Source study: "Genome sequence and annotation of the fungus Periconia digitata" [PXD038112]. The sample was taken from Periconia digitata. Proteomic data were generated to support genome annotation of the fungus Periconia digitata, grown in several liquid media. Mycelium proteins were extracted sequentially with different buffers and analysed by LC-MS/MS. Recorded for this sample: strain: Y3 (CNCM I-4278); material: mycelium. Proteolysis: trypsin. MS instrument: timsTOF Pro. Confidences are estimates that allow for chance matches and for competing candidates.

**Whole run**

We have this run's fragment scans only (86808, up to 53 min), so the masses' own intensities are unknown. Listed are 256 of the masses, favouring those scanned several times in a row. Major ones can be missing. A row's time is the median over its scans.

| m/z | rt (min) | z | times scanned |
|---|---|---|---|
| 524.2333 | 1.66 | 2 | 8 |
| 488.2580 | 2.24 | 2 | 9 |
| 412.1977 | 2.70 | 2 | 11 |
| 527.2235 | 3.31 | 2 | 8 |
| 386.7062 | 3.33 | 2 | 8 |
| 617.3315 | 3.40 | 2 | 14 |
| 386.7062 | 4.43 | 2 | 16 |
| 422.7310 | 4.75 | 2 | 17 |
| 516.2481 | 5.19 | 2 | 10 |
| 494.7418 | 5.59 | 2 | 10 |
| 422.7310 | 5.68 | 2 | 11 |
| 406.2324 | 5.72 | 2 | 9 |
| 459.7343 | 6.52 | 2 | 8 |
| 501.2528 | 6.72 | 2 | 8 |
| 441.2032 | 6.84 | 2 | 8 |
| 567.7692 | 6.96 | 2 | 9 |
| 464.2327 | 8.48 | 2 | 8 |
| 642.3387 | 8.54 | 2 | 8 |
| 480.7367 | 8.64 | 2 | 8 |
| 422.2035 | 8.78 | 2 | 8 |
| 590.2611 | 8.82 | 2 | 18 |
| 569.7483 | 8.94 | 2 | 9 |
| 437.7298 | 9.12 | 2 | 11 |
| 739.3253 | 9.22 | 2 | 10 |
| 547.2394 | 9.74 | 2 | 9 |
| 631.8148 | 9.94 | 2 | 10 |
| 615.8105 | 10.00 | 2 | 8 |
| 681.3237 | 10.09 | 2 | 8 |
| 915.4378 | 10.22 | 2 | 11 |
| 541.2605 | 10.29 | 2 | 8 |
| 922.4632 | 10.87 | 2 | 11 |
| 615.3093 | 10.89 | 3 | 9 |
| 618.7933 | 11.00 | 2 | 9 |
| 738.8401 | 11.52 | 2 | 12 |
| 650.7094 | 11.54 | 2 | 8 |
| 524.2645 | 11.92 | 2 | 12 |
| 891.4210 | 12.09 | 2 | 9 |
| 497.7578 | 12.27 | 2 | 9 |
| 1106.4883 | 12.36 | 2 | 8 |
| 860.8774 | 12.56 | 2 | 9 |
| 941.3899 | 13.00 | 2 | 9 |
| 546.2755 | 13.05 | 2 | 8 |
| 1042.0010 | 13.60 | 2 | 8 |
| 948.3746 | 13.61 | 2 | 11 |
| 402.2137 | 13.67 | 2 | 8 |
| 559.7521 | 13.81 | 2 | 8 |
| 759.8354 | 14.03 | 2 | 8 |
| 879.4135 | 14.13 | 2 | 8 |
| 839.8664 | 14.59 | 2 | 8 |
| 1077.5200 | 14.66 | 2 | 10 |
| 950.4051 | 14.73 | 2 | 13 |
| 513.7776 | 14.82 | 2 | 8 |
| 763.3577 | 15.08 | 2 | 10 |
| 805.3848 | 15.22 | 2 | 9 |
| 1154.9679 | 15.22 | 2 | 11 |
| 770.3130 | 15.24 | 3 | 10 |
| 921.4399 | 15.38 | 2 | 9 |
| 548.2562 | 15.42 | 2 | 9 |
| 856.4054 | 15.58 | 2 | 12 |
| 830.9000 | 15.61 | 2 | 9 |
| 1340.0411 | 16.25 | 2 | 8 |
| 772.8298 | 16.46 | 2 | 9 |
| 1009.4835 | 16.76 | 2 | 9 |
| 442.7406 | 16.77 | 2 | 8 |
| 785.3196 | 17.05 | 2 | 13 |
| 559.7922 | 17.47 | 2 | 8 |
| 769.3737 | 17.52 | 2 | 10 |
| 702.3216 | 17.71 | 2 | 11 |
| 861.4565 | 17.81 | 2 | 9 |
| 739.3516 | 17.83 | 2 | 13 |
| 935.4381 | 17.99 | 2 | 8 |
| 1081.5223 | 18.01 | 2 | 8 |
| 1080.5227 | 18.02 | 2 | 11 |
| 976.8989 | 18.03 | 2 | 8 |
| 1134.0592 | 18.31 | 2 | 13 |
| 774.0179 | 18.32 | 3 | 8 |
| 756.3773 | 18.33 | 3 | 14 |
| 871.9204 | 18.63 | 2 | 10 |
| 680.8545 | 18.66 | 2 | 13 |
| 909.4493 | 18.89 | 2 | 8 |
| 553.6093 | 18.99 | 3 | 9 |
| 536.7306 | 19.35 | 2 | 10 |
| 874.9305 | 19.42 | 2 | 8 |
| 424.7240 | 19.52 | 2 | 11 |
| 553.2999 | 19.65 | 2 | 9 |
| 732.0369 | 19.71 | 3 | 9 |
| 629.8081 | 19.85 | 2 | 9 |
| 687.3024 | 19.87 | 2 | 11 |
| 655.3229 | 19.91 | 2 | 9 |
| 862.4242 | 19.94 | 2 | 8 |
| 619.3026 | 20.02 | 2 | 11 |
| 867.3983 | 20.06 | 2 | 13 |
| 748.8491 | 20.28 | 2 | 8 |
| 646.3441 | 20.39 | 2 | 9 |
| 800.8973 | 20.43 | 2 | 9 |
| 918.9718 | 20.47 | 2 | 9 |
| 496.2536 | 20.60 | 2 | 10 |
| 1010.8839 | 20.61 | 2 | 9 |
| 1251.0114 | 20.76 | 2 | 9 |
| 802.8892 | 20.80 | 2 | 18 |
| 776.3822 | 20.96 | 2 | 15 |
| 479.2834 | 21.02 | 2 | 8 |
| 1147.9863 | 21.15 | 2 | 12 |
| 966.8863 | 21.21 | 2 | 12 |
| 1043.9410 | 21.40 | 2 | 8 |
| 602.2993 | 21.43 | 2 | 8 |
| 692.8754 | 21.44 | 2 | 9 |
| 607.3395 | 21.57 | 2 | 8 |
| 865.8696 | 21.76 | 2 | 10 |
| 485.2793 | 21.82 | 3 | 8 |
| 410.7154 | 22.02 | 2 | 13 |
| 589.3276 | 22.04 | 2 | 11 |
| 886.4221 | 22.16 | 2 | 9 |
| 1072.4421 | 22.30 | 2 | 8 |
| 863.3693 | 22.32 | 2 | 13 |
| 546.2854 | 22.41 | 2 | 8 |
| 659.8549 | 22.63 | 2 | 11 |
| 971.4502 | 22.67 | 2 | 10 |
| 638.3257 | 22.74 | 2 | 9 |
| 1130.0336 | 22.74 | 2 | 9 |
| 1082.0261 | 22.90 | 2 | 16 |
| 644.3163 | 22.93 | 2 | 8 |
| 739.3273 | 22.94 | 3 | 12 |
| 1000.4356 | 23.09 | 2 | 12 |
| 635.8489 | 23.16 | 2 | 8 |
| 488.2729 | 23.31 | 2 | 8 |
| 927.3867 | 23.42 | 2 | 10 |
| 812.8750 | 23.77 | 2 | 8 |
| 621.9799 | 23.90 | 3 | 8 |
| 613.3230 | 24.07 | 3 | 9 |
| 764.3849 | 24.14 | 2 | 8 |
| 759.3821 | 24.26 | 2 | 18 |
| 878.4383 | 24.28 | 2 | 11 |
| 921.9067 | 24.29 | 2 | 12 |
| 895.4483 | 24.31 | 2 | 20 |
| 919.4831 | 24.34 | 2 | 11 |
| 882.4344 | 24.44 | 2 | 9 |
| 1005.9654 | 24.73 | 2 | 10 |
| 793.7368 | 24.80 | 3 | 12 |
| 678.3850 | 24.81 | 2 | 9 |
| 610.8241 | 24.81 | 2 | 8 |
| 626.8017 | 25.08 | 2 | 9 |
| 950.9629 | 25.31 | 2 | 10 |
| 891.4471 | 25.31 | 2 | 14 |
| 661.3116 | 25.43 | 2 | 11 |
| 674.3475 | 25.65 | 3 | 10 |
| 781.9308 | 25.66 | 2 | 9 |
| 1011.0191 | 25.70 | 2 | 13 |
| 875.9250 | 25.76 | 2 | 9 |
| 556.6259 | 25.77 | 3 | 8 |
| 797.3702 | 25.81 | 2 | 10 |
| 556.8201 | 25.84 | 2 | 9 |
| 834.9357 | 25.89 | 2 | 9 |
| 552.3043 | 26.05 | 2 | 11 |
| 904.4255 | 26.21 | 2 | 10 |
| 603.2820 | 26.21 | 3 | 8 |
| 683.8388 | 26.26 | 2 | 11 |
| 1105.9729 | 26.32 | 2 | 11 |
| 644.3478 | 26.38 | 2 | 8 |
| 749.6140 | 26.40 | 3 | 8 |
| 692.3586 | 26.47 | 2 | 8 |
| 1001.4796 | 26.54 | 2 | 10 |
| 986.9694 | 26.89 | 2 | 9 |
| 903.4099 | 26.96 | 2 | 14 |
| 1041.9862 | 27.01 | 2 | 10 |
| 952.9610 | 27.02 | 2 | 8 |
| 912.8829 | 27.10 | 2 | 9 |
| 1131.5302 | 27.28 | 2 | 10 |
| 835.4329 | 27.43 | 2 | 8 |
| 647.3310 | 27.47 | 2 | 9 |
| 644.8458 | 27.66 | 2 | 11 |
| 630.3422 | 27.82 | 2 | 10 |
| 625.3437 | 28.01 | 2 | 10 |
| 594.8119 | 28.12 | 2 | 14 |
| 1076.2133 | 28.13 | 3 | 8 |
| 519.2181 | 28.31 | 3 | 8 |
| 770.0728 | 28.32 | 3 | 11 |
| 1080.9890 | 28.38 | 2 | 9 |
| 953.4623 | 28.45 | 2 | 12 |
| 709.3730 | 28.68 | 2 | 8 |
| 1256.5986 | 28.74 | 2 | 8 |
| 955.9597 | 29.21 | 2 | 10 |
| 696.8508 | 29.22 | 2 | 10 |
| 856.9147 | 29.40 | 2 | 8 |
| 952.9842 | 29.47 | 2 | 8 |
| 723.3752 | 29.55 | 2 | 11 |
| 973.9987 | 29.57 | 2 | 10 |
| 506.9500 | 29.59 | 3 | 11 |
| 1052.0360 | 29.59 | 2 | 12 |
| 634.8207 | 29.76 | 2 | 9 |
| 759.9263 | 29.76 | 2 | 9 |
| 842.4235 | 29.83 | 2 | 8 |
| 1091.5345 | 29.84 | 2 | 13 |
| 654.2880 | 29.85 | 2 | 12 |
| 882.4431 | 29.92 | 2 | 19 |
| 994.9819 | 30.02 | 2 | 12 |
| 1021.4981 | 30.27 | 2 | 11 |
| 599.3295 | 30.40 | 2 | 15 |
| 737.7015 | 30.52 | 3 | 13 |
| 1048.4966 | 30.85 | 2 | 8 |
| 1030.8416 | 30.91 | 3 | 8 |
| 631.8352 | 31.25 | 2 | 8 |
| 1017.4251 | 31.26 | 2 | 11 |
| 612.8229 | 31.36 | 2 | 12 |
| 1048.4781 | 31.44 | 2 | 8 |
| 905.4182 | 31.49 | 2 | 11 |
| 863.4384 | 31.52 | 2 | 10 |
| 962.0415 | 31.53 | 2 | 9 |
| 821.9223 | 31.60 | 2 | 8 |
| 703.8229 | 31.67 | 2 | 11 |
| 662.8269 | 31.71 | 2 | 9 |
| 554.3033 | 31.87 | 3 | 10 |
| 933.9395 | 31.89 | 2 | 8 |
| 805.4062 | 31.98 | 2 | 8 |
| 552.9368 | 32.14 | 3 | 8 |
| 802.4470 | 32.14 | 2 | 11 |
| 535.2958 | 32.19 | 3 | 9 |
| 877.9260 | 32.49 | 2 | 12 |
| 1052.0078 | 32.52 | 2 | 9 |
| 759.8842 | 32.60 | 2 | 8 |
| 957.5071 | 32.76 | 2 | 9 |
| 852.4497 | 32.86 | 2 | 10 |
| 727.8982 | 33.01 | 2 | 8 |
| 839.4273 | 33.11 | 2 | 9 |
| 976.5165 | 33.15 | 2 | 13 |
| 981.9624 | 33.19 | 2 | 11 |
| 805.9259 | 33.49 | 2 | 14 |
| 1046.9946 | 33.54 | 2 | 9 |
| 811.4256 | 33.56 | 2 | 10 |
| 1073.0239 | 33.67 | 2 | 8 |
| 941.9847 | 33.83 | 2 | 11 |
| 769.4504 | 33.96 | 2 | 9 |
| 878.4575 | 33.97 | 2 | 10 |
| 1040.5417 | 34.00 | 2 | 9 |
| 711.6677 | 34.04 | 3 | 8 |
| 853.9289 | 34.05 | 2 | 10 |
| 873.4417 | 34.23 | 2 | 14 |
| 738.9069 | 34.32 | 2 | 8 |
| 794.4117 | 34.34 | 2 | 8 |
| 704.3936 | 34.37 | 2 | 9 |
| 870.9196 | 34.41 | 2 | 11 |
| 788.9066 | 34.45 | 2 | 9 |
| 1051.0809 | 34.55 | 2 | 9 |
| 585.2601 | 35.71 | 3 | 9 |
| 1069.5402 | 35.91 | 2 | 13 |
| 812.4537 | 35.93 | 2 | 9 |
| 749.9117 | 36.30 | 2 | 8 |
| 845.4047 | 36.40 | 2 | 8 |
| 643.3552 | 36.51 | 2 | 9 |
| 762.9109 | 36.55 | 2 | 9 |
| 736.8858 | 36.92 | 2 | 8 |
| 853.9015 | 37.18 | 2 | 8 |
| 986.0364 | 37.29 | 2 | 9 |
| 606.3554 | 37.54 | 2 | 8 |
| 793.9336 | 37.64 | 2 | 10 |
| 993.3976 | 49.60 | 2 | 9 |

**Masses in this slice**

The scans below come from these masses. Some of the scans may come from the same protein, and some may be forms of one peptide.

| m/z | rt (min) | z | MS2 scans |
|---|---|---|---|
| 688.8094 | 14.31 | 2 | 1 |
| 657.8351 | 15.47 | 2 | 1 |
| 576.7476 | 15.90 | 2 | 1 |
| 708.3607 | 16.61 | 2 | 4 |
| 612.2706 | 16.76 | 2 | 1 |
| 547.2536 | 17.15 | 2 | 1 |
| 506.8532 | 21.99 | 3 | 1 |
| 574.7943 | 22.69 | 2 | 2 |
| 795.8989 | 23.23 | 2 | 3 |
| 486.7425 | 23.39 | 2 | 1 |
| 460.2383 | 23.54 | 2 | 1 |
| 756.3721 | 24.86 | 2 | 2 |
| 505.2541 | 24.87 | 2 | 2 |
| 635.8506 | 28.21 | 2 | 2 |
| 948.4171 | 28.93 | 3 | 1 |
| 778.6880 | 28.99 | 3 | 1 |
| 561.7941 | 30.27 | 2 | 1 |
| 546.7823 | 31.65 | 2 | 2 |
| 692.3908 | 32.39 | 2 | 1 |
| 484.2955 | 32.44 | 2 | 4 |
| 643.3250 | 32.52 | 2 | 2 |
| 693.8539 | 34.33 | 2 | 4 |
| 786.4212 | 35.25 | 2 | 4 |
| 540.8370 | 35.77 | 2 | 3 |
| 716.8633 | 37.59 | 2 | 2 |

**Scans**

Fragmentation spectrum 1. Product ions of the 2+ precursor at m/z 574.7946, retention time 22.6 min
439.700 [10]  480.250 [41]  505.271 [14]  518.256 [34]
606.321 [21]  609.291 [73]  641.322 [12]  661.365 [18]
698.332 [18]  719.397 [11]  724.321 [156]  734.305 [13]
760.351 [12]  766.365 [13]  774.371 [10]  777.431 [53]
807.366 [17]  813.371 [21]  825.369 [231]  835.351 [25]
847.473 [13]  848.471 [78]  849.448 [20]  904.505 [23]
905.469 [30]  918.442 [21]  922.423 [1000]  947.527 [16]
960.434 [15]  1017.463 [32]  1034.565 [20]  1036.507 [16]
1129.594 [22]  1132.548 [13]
Suggested sequence: IIPTDETFGR
Probability: 99%
Peak assignments: y4 = 480.250 | y9++ = 518.256 | y5 = 609.291 | y6 = 724.321 | y7-H2O = 807.366 | y7 = 825.369 | y8 = 922.423

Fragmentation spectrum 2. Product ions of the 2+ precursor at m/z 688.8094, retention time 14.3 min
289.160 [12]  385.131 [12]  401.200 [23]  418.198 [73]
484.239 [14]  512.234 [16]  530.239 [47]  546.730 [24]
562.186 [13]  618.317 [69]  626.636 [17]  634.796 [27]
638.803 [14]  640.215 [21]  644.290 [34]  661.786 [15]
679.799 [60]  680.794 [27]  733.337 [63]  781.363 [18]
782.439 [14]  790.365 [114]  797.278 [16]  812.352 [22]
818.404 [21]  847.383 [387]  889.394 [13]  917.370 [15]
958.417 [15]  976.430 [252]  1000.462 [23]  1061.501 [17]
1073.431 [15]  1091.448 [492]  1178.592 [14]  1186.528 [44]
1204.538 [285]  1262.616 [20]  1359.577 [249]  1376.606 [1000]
Suggested sequence: TAIDEGGDSIENR
Probability: 99%
Peak assignments: y2 = 289.160 | b4 = 401.200 | y3 = 418.198 | b5-H2O = 512.234 | b5 = 530.239 | y5 = 618.317 | b7 = 644.290 | prec-H2O++ = 679.799 | y6 = 733.337 | y7 = 790.365 | y8 = 847.383 | y9-H2O = 958.417 | y9 = 976.430 | y10-H2O = 1073.431 | y10 = 1091.448 | y11-H2O = 1186.528 | y11 = 1204.538

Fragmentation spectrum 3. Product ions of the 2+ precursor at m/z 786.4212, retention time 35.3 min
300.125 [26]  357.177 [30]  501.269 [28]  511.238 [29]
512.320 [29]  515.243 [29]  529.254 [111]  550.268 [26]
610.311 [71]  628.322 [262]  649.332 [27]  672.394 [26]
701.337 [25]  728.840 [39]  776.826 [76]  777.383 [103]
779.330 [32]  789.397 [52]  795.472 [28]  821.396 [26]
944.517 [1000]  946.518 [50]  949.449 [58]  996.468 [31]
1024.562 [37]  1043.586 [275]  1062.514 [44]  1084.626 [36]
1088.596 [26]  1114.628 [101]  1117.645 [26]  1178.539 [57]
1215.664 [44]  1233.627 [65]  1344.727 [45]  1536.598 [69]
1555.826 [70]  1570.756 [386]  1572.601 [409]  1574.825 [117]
Suggested sequence: IDQTAVPVVETMLR
Probability: 90%
Peak assignments: b3 = 357.177 | b5-H2O = 511.238 | b5 = 529.254 | b6-H2O = 610.311 | b6 = 628.322 | y5 = 649.332 | y8 = 944.517 | y9 = 1043.586 | y10 = 1114.628 | y11 = 1215.664

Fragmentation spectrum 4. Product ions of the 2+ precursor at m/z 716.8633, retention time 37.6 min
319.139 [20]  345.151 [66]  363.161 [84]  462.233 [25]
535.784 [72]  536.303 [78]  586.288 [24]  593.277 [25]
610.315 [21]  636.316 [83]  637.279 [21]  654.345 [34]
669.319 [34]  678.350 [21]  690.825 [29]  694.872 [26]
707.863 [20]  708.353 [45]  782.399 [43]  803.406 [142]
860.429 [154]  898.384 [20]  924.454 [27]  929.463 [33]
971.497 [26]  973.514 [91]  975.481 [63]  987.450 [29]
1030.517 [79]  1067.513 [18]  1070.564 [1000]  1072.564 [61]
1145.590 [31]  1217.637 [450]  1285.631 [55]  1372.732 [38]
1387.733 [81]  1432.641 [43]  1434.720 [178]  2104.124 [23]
Suggested sequence: NTFPIGPLMWEK
Probability: 99%
Peak assignments: b3-H2O = 345.151 | b3 = 363.161 | y3 = 462.233 | y9++ = 535.784 | y4 = 593.277 | prec-H2O++ = 707.863 | prec-NH3++ = 708.353 | y6 = 803.406 | y7 = 860.429 | b9 = 971.497 | y8 = 973.514 | y9 = 1070.564 | y10 = 1217.637

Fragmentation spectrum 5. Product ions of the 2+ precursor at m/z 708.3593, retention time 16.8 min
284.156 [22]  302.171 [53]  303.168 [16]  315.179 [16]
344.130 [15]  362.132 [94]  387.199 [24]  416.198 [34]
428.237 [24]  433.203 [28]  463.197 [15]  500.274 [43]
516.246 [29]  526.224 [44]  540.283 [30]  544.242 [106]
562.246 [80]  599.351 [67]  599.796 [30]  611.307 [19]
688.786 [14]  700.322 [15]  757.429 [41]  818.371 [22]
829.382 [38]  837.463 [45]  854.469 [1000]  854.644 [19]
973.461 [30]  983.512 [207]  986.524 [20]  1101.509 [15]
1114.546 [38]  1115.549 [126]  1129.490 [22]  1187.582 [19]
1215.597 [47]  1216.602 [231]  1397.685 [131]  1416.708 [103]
Suggested sequence: TVTMEPGTVGQAPK
Probability: 99%
Peak assignments: b3-H2O = 284.156 | b3 = 302.171 | b4 = 433.203 | y5 = 500.274 | b5-H2O = 544.242 | b5 = 562.246 | y6 = 599.351 | y12-NH3++ = 599.796 | y8 = 757.429 | y9-NH3 = 837.463 | y9 = 854.469 | b10 = 973.461 | y10 = 983.512 | b11 = 1101.509 | y11 = 1114.546 | y12 = 1215.597

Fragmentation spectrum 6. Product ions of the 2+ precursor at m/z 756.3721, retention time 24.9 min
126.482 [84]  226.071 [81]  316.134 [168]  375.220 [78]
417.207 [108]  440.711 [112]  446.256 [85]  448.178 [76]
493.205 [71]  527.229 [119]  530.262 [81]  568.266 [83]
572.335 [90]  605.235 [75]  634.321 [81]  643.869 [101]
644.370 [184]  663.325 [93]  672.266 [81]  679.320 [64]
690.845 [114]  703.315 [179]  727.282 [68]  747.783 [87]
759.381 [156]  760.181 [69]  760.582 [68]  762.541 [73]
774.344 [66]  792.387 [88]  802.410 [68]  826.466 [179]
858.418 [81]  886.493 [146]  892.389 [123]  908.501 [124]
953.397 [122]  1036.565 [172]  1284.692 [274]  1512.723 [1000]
Suggested sequence: MTNEQVYSLAVEK
Probability: 99%
Peak assignments: y3 = 375.220 | y4 = 446.256 | y12++ = 690.845 | y8 = 908.501 | b8 = 953.397 | y9 = 1036.565

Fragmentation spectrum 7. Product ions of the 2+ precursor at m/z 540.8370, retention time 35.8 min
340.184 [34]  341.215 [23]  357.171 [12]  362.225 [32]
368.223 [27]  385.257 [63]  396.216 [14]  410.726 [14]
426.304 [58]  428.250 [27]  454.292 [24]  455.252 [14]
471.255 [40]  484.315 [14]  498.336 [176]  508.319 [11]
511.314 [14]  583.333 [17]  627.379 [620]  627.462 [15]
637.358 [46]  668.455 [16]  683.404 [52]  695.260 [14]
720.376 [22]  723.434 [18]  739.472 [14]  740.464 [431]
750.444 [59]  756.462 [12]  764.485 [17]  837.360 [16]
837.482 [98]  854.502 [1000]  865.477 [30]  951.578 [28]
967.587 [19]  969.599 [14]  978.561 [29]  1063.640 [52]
Suggested sequence: LLNIEIPLR
Probability: 99%
Peak assignments: int EIP = 340.184 | b3 = 341.215 | y6-NH3++ = 362.225 | y3-NH3 = 368.223 | y3 = 385.257 | y4 = 498.336 | b5 = 583.333 | y5 = 627.379 | y6-NH3 = 723.434 | y6 = 740.464 | y7-NH3 = 837.482 | y7 = 854.502 | y8 = 967.587

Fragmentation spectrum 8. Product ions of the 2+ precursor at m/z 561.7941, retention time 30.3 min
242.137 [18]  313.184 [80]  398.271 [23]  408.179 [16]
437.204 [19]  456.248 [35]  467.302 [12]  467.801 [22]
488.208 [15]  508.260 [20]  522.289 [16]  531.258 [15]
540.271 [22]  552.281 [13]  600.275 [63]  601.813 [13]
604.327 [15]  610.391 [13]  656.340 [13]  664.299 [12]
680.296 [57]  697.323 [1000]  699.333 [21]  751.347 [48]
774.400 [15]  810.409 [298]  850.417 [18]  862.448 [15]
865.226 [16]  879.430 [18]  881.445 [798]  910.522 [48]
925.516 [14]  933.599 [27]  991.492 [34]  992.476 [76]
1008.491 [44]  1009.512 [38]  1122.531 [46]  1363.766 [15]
Suggested sequence: LQALPYFDR
Probability: 99%
Peak assignments: b3 = 313.184 | y3 = 437.204 | y4 = 600.275 | y5-NH3 = 680.296 | y5 = 697.323 | y6 = 810.409 | y7 = 881.445 | y8-H2O = 991.492 | y8-NH3 = 992.476 | y8 = 1009.512

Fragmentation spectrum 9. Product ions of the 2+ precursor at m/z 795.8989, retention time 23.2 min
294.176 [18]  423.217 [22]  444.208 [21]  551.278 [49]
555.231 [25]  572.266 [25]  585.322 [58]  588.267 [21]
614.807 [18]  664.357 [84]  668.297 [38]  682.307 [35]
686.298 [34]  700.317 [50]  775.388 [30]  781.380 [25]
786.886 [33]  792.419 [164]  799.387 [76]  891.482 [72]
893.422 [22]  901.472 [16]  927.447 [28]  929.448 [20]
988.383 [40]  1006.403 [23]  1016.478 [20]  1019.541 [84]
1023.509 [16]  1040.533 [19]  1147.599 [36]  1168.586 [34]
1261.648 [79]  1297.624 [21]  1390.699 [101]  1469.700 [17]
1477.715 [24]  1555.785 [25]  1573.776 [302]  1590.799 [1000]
Suggested sequence: LSENQQVQLQEFK
Probability: 99%
Peak assignments: y2 = 294.176 | y3 = 423.217 | b4 = 444.208 | y4 = 551.278 | b5-NH3 = 555.231 | b5 = 572.266 | y5 = 664.357 | b6-H2O = 682.307 | b6 = 700.317 | y6-NH3 = 775.388 | b7-H2O = 781.380 | prec-H2O++ = 786.886 | y6 = 792.419 | b7 = 799.387 | y7 = 891.482 | b8 = 927.447 | y8 = 1019.541 | b9-NH3 = 1023.509 | b9 = 1040.533 | y9 = 1147.599 | b10 = 1168.586 | y10 = 1261.648 | b11 = 1297.624 | y11 = 1390.699 | y12 = 1477.715 | prec = 1590.799

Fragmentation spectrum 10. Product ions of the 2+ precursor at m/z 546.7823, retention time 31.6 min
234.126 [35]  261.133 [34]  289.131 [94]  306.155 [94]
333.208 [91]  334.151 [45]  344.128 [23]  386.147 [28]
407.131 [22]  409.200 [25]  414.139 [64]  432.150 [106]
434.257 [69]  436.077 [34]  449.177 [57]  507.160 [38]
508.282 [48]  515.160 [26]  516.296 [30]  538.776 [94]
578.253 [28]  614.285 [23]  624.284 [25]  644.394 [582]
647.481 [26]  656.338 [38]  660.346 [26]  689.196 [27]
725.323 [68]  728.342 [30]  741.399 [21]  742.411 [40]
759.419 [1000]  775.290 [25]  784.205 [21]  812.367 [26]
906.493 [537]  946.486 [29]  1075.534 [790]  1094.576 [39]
Suggested sequence: WFDPITVSK
Probability: 99%
Peak assignments: a2 = 306.155 | y3 = 333.208 | b2 = 334.151 | y4 = 434.257 | b3 = 449.177 | y6 = 644.394 | y7-H2O = 741.399 | y7 = 759.419 | y8 = 906.493

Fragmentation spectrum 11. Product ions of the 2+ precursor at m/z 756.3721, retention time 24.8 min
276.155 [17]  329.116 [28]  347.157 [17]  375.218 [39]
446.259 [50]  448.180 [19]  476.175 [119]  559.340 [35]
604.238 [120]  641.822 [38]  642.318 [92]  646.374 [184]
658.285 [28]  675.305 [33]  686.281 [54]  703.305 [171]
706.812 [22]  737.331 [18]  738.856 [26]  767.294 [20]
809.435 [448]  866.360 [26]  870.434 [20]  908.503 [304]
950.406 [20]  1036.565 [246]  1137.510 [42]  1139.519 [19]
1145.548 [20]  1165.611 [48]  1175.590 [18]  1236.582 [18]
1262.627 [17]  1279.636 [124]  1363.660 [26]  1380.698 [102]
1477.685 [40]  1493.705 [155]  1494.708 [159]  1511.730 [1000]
Same precursor as scan 6 and at about the same time. The peaks in common include scan 6's y3, y4, y8 and y9.
Suggested sequence: MTNEQVYSLAVEK
Probability: 99%
Peak assignments: y2 = 276.155 | y3 = 375.218 | y4 = 446.259 | a4 = 448.180 | b4 = 476.175 | y5 = 559.340 | b5 = 604.238 | y6 = 646.374 | a6 = 675.305 | b6-NH3 = 686.281 | b6 = 703.305 | y7 = 809.435 | b7 = 866.360 | y8 = 908.503 | y9 = 1036.565 | b10 = 1137.510 | y10 = 1165.611 | b11 = 1236.582 | y11-NH3 = 1262.627 | y11 = 1279.636 | y12-NH3 = 1363.660 | y12 = 1380.698 | prec = 1511.730

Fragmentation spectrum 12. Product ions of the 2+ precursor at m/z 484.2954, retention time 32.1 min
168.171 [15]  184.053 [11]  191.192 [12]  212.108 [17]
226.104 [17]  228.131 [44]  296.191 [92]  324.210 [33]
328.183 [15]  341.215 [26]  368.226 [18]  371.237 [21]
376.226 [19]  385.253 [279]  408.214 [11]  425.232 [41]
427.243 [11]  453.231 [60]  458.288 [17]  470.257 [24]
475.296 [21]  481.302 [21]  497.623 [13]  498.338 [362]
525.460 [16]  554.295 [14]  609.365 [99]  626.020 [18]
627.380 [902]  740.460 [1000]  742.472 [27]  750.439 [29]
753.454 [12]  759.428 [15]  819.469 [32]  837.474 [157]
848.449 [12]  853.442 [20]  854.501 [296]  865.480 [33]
Relative to scan 7, the neutral mass is about 113.08 Da lighter. Shared peaks include that scan's y3, y4, y5, y6 and y7. Moved by the same mass: that scan's b3 to 228.131 (b2 here), b5 to 470.257 (b4 here).
Suggested sequence: LNIEIPLR
Probability: 99%
Peak assignments: b2 = 228.131 | b3 = 341.215 | y3-NH3 = 368.226 | y3 = 385.253 | b4-NH3 = 453.231 | b4 = 470.257 | prec-H2O++ = 475.296 | y4 = 498.338 | y5-H2O = 609.365 | y5 = 627.380 | y6 = 740.460 | y7-NH3 = 837.474 | y7 = 854.501

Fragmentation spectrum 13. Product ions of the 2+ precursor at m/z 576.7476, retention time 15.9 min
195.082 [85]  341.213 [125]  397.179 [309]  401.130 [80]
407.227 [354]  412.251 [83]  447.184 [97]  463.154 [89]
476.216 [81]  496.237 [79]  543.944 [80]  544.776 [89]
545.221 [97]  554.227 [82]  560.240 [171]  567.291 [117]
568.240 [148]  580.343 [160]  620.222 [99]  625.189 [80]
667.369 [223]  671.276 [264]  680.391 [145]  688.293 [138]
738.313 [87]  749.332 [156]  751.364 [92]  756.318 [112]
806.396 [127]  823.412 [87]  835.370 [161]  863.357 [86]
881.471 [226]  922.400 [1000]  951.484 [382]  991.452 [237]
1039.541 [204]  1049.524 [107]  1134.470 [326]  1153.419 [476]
Suggested sequence: TESFQYPSGH
Probability: 99%
Peak assignments: y4 = 397.179 | b4-H2O = 447.184 | y5 = 560.240 | prec-NH3++ = 568.240 | y6-NH3 = 671.276 | y6 = 688.293 | b6-H2O = 738.313 | b6 = 756.318 | y7 = 835.370 | y8 = 922.400

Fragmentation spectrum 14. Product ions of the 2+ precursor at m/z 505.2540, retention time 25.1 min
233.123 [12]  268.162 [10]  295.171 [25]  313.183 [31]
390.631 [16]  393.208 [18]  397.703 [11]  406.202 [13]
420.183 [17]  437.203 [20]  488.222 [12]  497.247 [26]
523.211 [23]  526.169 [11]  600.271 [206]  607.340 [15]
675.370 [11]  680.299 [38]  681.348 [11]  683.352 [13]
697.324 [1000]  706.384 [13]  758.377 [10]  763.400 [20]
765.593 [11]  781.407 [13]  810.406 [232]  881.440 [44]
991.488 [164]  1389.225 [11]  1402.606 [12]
Compared with scan 8, this peptide measures about 113.08 Da lighter. Shared peaks include scan 8's y4, y5, y6 and y7.
Suggested sequence: QALPYFDR
Probability: 99%
Peak assignments: b3-H2O = 295.171 | b3 = 313.183 | b4-NH3 = 393.208 | y3-NH3 = 420.183 | int PYFD = 523.211 | y4 = 600.271 | y5-NH3 = 680.299 | y5 = 697.324 | y6 = 810.406 | y7 = 881.440

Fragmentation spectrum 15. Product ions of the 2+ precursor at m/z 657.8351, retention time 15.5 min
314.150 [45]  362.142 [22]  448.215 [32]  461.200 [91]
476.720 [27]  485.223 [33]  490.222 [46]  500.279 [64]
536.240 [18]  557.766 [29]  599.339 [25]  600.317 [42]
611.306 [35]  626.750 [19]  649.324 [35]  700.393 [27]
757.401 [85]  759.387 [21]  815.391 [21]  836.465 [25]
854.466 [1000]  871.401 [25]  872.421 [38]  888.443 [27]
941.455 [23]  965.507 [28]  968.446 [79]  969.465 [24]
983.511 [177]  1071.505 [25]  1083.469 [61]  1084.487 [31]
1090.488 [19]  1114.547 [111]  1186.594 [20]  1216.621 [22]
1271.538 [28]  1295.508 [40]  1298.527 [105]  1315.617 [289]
Compared with scan 5, this peptide measures about 101.05 Da lighter. Shared peaks include scan 5's y5, y9, y10 and y11. Shifted by that mass: that scan's b5 to 461.200 (b4 here).
Suggested sequence: VTMEPGTVGQAPK
Probability: 99%
Peak assignments: b3-H2O = 314.150 | b4 = 461.200 | y5 = 500.279 | prec-NH3++ = 649.324 | y7 = 700.393 | b8 = 815.391 | y9 = 854.466 | y10 = 983.511 | b11 = 1071.505 | y11 = 1114.547

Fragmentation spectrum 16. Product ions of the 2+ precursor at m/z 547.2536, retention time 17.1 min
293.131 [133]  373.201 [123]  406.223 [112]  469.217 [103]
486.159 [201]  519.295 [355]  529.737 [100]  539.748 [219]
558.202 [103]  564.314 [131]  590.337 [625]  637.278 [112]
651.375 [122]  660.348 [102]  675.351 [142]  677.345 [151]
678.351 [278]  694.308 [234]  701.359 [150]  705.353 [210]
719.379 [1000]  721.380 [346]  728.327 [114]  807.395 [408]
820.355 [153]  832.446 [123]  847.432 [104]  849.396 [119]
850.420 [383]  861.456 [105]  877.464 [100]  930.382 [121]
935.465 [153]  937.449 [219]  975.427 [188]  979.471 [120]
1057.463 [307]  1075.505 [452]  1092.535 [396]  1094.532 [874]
Suggested sequence: ENMEALIHH
Probability: 99%
Peak assignments: y2 = 293.131 | y3 = 406.223 | b4-H2O = 486.159 | y4 = 519.295 | y5 = 590.337 | y6-H2O = 701.359 | y6 = 719.379 | y7 = 850.420

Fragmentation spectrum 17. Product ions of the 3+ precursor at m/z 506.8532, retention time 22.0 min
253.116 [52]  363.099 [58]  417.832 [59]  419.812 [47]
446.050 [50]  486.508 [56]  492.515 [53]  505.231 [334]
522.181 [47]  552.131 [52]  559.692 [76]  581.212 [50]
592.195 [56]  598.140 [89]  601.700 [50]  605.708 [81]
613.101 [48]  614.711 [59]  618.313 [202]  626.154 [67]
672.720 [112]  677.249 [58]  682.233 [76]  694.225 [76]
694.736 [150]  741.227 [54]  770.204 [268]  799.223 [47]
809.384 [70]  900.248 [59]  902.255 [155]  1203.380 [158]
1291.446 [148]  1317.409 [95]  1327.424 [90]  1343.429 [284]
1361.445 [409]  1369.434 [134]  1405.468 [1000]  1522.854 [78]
Suggested sequence: IDETEEMLTDNR and an iron(III) ion in place of three protons (+52.911 Da), position not fixed by the fragments
Probability: 40%
Next best: none of these (confidence 60%)
Peak assignments: y4 = 505.231 | y9++ = 581.212 | y5 = 618.313 | y11-H2O++ = 694.225 | y11-NH3++ = 694.736 | b6 = 770.204 | b11-NH3 = 1327.424 | y11 = 1405.468

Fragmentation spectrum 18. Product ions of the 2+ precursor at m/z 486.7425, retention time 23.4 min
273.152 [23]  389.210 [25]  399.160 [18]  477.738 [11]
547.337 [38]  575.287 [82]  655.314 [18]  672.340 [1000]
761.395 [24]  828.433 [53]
Suggested sequence: GSGVPWDVR
Probability: 99%
Peak assignments: y3 = 389.210 | prec-H2O++ = 477.738 | y4 = 575.287 | y5-NH3 = 655.314 | y5 = 672.340 | y7 = 828.433

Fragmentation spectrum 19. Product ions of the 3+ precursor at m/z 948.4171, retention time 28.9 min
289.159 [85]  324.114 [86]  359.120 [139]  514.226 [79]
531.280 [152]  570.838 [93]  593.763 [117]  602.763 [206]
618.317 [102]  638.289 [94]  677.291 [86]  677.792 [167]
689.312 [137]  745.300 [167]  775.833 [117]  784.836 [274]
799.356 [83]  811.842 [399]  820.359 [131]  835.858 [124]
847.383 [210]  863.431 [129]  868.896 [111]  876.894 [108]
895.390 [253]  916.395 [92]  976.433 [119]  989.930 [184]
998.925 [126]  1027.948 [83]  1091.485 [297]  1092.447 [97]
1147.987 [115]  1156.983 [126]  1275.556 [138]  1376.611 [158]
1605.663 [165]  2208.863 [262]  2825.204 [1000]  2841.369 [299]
Relative to scan 2, the neutral mass is about 1466.63 Da heavier. Shared peaks include that scan's y2, y5, y8 and y9.
Suggested sequence: PVDPEDLEDQNTNTAIDEGGDSIENR
Probability: 90%
Peak assignments: y2 = 289.159 | y4 = 531.280 | y11-H2O++ = 593.763 | y11++ = 602.763 | y5 = 618.317 | y12++ = 638.289 | y8 = 847.383 | b8 = 895.390 | y9 = 976.433 | y12 = 1275.556 | y13 = 1376.611 | b21-NH3 = 2208.863

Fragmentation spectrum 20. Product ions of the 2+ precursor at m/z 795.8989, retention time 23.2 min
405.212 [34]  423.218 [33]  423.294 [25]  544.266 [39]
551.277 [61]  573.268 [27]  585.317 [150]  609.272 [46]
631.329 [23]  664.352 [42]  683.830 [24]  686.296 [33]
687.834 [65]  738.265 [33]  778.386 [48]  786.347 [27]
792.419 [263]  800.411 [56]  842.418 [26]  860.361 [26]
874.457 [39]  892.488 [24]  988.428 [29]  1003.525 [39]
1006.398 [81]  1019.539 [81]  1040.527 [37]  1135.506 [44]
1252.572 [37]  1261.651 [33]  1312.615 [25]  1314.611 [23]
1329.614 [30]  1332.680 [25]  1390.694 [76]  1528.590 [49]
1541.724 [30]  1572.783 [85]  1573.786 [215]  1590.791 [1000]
Same precursor as scan 9 and at about the same time. Recurring here: that scan's b9, y3, y4, y5, y6, y8, y10 and y11.
Suggested sequence: LSENQQVQLQEFK
Probability: 99%
Peak assignments: y3-H2O = 405.212 | y3 = 423.218 | y4 = 551.277 | y10++ = 631.329 | y5 = 664.352 | y6 = 792.419 | y7-NH3 = 874.457 | y8 = 1019.539 | b9 = 1040.527 | y10 = 1261.651 | y11 = 1390.694 | prec = 1590.791

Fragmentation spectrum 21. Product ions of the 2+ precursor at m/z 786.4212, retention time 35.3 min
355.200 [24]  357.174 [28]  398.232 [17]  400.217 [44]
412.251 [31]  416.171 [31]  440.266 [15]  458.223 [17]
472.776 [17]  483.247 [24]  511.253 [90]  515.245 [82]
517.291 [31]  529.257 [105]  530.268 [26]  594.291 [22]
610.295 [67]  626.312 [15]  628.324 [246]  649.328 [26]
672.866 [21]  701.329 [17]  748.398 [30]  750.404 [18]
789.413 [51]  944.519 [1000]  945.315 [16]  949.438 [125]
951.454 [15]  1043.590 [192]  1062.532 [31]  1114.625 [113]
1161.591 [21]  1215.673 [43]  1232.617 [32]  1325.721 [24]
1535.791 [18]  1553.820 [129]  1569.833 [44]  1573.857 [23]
Same precursor as scan 3 and at about the same time. The peaks in common include that scan's b3, b5, b6, y5, y8, y9, y10 and y11.
Suggested sequence: IDQTAVPVVETMLR
Probability: 90%
Peak assignments: b3 = 357.174 | int QTAV = 400.217 | b4 = 458.223 | b5-H2O = 511.253 | b5 = 529.257 | b6 = 628.324 | y5 = 649.328 | y6 = 748.398 | y8 = 944.519 | y9 = 1043.590 | y10 = 1114.625 | y11 = 1215.673 | y12-H2O = 1325.721
Likely interfering peptide: INIAVIC[Carbamidomethyl]PPDIYGK (2+, m/z 786.92): b4 = 412.251 | y7 = 789.413 | y8 = 949.438 | y10 = 1161.591

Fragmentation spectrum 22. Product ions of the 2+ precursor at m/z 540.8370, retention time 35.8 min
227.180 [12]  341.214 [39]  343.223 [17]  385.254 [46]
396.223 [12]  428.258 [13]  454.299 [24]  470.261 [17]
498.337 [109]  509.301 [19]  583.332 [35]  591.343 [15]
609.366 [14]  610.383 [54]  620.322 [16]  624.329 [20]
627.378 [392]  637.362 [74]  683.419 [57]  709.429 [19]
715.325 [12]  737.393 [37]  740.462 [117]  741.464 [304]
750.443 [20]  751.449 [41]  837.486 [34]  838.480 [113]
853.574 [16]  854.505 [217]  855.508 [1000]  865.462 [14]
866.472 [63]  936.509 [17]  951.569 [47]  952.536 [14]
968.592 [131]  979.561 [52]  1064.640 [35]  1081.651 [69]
The same precursor as scan 7 and at about the same time. Shared peaks include scan 7's b3, y3, y4, y5, y6 and y7.
Suggested sequence: LLNIEIPLR
Probability: 99%
Peak assignments: b3 = 341.214 | y3 = 385.254 | b4 = 454.299 | int LNIE = 470.261 | y4 = 498.337 | y5-H2O = 609.366 | y5 = 627.378 | y6 = 740.462 | y7 = 854.505

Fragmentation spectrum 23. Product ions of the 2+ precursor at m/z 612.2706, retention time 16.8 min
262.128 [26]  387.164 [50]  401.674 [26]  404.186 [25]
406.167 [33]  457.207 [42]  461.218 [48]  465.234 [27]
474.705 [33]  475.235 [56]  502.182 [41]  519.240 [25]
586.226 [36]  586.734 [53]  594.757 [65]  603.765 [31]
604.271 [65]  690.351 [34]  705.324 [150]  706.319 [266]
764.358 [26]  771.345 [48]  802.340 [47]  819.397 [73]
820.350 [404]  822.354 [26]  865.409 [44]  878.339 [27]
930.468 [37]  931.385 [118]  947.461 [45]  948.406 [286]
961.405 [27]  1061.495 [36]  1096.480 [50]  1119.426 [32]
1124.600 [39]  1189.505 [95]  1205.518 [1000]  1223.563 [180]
Suggested sequence: QFQDTENWR
Probability: 90%
Peak assignments: b3-NH3 = 387.164 | y6-H2O++ = 401.674 | b3 = 404.186 | y7++ = 474.705 | y3 = 475.235 | b4-NH3 = 502.182 | y4 = 604.271 | y5 = 705.324 | y6-H2O = 802.340 | y6 = 820.350 | y7-NH3 = 931.385 | y7 = 948.406
Likely interfering peptide: YNQLSEDLDK (2+, m/z 612.78): b3 = 406.167 | y6 = 706.319 | y7 = 819.397 | y8 = 947.461 | y9 = 1061.495

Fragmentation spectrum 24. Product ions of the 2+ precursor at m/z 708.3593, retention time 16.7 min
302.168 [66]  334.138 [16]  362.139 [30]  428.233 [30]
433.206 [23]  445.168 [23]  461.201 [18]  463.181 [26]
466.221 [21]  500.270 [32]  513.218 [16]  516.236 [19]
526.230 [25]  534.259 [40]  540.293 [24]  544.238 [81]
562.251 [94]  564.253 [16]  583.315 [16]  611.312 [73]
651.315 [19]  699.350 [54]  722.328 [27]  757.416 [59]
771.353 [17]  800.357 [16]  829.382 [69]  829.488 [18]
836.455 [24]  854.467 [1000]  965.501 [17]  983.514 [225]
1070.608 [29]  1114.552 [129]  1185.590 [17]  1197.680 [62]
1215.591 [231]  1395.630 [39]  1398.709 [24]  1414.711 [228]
The same precursor as scan 5 and at about the same time. Shared peaks include scan 5's b4, b5, y5, y8, y9, y10, y11 and y12.
Suggested sequence: TVTMEPGTVGQAPK
Probability: 90%
Peak assignments: b3 = 302.168 | b4 = 433.206 | int VTME = 461.201 | y5 = 500.270 | a5 = 534.259 | b5-H2O = 544.238 | b5 = 562.251 | prec-H2O++ = 699.350 | y8 = 757.416 | y9-H2O = 836.455 | y9 = 854.467 | y10-H2O = 965.501 | y10 = 983.514 | y11 = 1114.552 | y12 = 1215.591

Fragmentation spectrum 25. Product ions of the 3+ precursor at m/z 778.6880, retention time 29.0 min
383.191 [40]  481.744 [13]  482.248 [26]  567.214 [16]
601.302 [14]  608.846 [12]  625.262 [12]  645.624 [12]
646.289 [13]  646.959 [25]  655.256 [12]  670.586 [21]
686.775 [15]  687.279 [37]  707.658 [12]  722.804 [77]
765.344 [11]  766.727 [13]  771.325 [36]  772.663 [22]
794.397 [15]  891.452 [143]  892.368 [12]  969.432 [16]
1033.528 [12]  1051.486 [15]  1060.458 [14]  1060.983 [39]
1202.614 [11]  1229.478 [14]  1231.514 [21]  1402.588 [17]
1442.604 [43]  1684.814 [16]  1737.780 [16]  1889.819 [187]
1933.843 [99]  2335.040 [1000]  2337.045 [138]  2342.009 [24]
Suggested sequence: DVSVPTPAPSEPAAAPGYVEQAK plus an iron(III) ion in place of three protons (+52.911 Da), site not determined
Probability: 40%
Next best: none of these (confidence 60%)
Peak assignments: b4-H2O = 383.191 | y9++ = 481.744 | y12++ = 601.302 | prec-H2O+++ = 772.663 | y7 = 794.397 | y8 = 891.452 | y10 = 1033.528 | y21-H2O++ = 1051.486 | y21++ = 1060.458 | y19 = 1933.843

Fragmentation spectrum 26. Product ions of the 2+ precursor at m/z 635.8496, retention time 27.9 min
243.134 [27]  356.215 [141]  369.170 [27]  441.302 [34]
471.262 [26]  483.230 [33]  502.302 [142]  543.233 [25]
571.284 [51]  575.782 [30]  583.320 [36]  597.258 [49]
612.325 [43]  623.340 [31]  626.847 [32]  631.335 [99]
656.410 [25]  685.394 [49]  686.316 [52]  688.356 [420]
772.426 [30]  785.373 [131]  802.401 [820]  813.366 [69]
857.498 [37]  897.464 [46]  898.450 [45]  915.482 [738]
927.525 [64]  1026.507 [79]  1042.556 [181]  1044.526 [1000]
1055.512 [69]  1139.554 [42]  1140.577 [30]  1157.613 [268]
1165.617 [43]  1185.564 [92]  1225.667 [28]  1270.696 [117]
Suggested sequence: ILELNGEEVVR
Probability: 99%
Peak assignments: int LE = 243.134 | b3 = 356.215 | y4 = 502.302 | b6-NH3 = 623.340 | prec-H2O++ = 626.847 | y5 = 631.335 | y6 = 688.356 | y7-NH3 = 785.373 | y7 = 802.401 | y8-H2O = 897.464 | b8 = 898.450 | y8 = 915.482 | y9-H2O = 1026.507 | y9 = 1044.526 | y10-NH3 = 1140.577 | y10 = 1157.613 | prec = 1270.696

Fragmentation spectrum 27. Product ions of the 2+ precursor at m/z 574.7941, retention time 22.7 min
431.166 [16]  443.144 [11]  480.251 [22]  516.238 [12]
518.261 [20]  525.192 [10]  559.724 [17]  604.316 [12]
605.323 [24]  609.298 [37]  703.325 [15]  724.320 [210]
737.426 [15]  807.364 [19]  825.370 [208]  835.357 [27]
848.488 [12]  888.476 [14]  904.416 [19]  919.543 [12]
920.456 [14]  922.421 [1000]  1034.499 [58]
Same precursor as scan 1 and at about the same time. Recurring here: scan 1's y4, y5, y6, y7, y8 and y9++.
Suggested sequence: IIPTDETFGR
Probability: 99%
Peak assignments: y4 = 480.251 | y9++ = 518.261 | y5 = 609.298 | y6 = 724.320 | y7-H2O = 807.364 | y7 = 825.370 | y8-H2O = 904.416 | y8 = 922.421

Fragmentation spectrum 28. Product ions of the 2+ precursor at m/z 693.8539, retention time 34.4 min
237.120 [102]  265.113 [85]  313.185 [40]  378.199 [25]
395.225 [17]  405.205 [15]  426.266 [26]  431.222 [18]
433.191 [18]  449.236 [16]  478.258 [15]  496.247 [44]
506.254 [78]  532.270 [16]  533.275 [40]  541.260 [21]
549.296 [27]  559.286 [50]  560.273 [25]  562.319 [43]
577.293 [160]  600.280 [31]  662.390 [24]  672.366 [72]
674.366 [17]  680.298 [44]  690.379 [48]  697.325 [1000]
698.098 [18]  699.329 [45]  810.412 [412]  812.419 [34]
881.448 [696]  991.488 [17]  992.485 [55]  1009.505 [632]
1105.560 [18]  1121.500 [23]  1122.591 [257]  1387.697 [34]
Against scan 8, the neutral mass is about 264.12 Da heavier. The peaks in common include that scan's y4, y5, y6, y7 and y8. Shifted by that mass: that scan's b3 to 577.293 (b5 here).
Suggested sequence: TYLQALPYFDR
Probability: 99%
Peak assignments: a2 = 237.120 | b2 = 265.113 | int LQA = 313.185 | b3 = 378.199 | int LQAL = 426.266 | y8-H2O++ = 496.247 | b4 = 506.254 | b5-H2O = 559.286 | b5-NH3 = 560.273 | b5 = 577.293 | y4 = 600.280 | b6-H2O = 672.366 | y5-NH3 = 680.298 | b6 = 690.379 | y5 = 697.325 | y6 = 810.412 | y7 = 881.448 | y8-H2O = 991.488 | y8-NH3 = 992.485 | y8 = 1009.505 | y9-NH3 = 1105.560 | y9 = 1122.591

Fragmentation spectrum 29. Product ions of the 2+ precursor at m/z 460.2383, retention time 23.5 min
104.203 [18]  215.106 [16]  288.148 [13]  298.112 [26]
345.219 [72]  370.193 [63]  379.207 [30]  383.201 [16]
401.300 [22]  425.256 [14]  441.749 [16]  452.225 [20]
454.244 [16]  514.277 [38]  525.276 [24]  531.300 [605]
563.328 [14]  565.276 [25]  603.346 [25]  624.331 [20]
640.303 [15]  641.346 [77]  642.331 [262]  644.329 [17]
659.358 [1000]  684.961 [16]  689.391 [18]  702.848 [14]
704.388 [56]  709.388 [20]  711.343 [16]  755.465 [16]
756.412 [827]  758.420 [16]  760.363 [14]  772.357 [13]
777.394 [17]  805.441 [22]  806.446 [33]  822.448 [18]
Suggested sequence: YPQWLGR
Probability: 98%
Peak assignments: y3 = 345.219 | y6-NH3++ = 370.193 | y4-NH3 = 514.277 | y4 = 531.300 | y5-NH3 = 642.331 | y5 = 659.358 | y6 = 756.412

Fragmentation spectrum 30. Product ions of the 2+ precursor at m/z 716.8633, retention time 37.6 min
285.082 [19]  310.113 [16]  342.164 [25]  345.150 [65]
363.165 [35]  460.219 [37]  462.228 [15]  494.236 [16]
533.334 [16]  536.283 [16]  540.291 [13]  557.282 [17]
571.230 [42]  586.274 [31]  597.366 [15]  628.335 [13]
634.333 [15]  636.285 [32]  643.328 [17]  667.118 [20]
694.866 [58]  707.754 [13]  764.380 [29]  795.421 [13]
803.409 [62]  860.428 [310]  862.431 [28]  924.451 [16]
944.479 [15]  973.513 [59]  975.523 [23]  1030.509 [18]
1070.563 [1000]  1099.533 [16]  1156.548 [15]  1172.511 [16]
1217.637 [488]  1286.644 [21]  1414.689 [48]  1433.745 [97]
The same precursor as scan 4 and at about the same time. The peaks in common include that scan's b3, y3, y6, y7, y8, y9 and y10.
Suggested sequence: NTFPIGPLMWEK
Probability: 99%
Peak assignments: b3-H2O = 345.150 | b3 = 363.165 | b4 = 460.219 | y3 = 462.228 | y6 = 803.409 | y7 = 860.428 | y8 = 973.513 | y9 = 1070.563 | y10 = 1217.637

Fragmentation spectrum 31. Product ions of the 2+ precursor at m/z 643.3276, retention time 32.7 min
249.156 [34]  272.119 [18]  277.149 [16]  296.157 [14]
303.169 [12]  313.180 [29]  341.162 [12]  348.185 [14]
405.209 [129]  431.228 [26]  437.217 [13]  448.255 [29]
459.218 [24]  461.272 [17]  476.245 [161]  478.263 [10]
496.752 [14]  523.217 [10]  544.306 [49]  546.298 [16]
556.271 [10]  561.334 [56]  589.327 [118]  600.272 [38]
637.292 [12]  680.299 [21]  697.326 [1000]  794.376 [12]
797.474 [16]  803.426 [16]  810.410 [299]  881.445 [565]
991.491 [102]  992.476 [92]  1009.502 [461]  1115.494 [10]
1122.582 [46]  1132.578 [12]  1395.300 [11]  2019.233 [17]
Compared with scan 28, the neutral mass is about 101.05 Da lighter. Recurring here: scan 28's y4, y5, y6, y7, y8 and y9. Moved by the same mass: that scan's b3 to 277.149 (b2 here), b4 to 405.209 (b3 here), b5 to 476.245 (b4 here), b6 to 589.327 (b5 here).
Suggested sequence: YLQALPYFDR
Probability: 99%
Peak assignments: a2 = 249.156 | b2 = 277.149 | b3 = 405.209 | y3 = 437.217 | a4 = 448.255 | b4-NH3 = 459.218 | b4 = 476.245 | int PYFD = 523.217 | a5 = 561.334 | b5 = 589.327 | y4 = 600.272 | y5-NH3 = 680.299 | y5 = 697.326 | y6 = 810.410 | y7 = 881.445 | y8-H2O = 991.491 | y8-NH3 = 992.476 | y8 = 1009.502 | y9 = 1122.582

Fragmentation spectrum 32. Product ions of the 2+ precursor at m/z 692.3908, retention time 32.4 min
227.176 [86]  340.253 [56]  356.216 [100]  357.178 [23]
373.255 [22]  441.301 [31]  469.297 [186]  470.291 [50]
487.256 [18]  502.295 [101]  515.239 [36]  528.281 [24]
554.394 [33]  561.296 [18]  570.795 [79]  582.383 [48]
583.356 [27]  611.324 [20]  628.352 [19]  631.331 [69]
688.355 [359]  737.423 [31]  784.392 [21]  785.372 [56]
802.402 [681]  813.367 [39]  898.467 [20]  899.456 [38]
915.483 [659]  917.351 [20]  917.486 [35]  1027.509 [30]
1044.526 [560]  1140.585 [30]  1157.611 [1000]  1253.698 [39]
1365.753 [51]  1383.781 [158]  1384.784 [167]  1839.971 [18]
Against scan 26, this peptide measures about 113.08 Da heavier. Shared peaks include scan 26's y4, y5, y6, y7, y8, y9 and y10. Shifted by that mass: scan 26's b3 to 469.297 (b4 here).
Suggested sequence: LILELNGEEVVR
Probability: 99%
Peak assignments: b2 = 227.176 | b3 = 340.253 | int ILE = 356.216 | y3 = 373.255 | a4 = 441.301 | b4 = 469.297 | y4 = 502.295 | y10-NH3++ = 570.795 | b5 = 582.383 | y5 = 631.331 | y6 = 688.355 | y7-H2O = 784.392 | y7-NH3 = 785.372 | y7 = 802.402 | y8-NH3 = 898.467 | y8 = 915.483 | y9-NH3 = 1027.509 | y9 = 1044.526 | y10-NH3 = 1140.585 | y10 = 1157.611 | prec = 1383.781 | prec M+1 = 1384.784

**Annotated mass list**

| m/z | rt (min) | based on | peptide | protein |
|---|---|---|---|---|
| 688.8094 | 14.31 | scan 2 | TAIDEGGDSIENR | NADH-quinone oxidoreductase subunit D domain-containing protein (A0A9W4XQC2) |
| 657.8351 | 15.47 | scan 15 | VTMEPGTVGQAPK | CRAL-TRIO domain-containing protein (A0A9W4XNW9) |
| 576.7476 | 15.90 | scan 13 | TESFQYPSGH | CRAL-TRIO domain-containing protein (A0A9W4XNW9) |
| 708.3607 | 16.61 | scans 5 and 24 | TVTMEPGTVGQAPK | CRAL-TRIO domain-containing protein (A0A9W4XNW9) |
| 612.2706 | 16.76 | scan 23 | QFQDTENWR | CRAL-TRIO domain-containing protein (A0A9W4XNW9) |
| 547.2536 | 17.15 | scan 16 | ENMEALIHH | NADH-quinone oxidoreductase subunit D domain-containing protein (A0A9W4XQC2) |
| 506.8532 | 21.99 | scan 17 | IDETEEMLTDNR + an iron(III) ion in place of three protons (+52.911 Da) (site open) (only a guess) | NADH-quinone oxidoreductase subunit D domain-containing protein (A0A9W4XQC2), if the peptide is right |
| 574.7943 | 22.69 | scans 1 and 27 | IIPTDETFGR | NADH-quinone oxidoreductase subunit D domain-containing protein (A0A9W4XQC2) |
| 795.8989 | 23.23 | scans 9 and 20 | LSENQQVQLQEFK | CRAL-TRIO domain-containing protein (A0A9W4XNW9) |
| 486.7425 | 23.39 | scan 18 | GSGVPWDVR | NADH-quinone oxidoreductase subunit D domain-containing protein (A0A9W4XQC2) |
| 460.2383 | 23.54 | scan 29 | YPQWLGR | CRAL-TRIO domain-containing protein (A0A9W4XNW9) |
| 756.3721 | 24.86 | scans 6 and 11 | MTNEQVYSLAVEK | NADH-quinone oxidoreductase subunit D domain-containing protein (A0A9W4XQC2) |
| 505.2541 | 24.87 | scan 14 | QALPYFDR | NADH-quinone oxidoreductase subunit D domain-containing protein (A0A9W4XQC2) |
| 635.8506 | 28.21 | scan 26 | ILELNGEEVVR | NADH-quinone oxidoreductase subunit D domain-containing protein (A0A9W4XQC2) |
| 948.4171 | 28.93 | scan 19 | PVDPEDLEDQNTNTAIDEGGDSIENR | NADH-quinone oxidoreductase subunit D domain-containing protein (A0A9W4XQC2) |
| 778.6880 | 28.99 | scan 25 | DVSVPTPAPSEPAAAPGYVEQAK + an iron(III) ion in place of three protons (+52.911 Da) (site open) (only a guess) | CRAL-TRIO domain-containing protein (A0A9W4XNW9), if the peptide is right |
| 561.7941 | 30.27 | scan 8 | LQALPYFDR | NADH-quinone oxidoreductase subunit D domain-containing protein (A0A9W4XQC2) |
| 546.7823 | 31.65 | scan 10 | WFDPITVSK | CRAL-TRIO domain-containing protein (A0A9W4XNW9) |
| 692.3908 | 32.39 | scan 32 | LILELNGEEVVR | NADH-quinone oxidoreductase subunit D domain-containing protein (A0A9W4XQC2) |
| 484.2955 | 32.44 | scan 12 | LNIEIPLR | NADH-quinone oxidoreductase subunit D domain-containing protein (A0A9W4XQC2) |
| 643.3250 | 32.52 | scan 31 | YLQALPYFDR | NADH-quinone oxidoreductase subunit D domain-containing protein (A0A9W4XQC2) |
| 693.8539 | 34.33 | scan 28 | TYLQALPYFDR | NADH-quinone oxidoreductase subunit D domain-containing protein (A0A9W4XQC2) |
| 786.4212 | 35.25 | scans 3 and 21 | IDQTAVPVVETMLR | CRAL-TRIO domain-containing protein (A0A9W4XNW9) |
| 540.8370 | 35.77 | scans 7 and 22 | LLNIEIPLR | NADH-quinone oxidoreductase subunit D domain-containing protein (A0A9W4XQC2) |
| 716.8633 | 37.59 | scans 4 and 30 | NTFPIGPLMWEK | CRAL-TRIO domain-containing protein (A0A9W4XNW9) |

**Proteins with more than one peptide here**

- Scans 1, 2, 6, 7, 8, 11, 12, 14, 16, 18, 19, 22, 26, 27, 28, 31 and 32: 14 peptides of NADH-quinone oxidoreductase subunit D domain-containing protein (PDIGIT_LOCUS1800, A0A9W4XQC2). These scans cover residues 127-162, 184-195, 215-225, 232-253, 382-390 and 460-468 of its 550 residues. Scan 17 may belong here too.
- Scans 3, 4, 5, 9, 10, 13, 15, 20, 21, 23, 24, 29 and 30: 9 peptides of CRAL-TRIO domain-containing protein (PDIGIT_LOCUS12020, A0A9W4XNW9). These scans cover residues 8-17, 21-33, 77-85, 109-115, 248-256, 316-327, 476-489 and 559-572 of its 584 residues. Scan 25 may belong here too.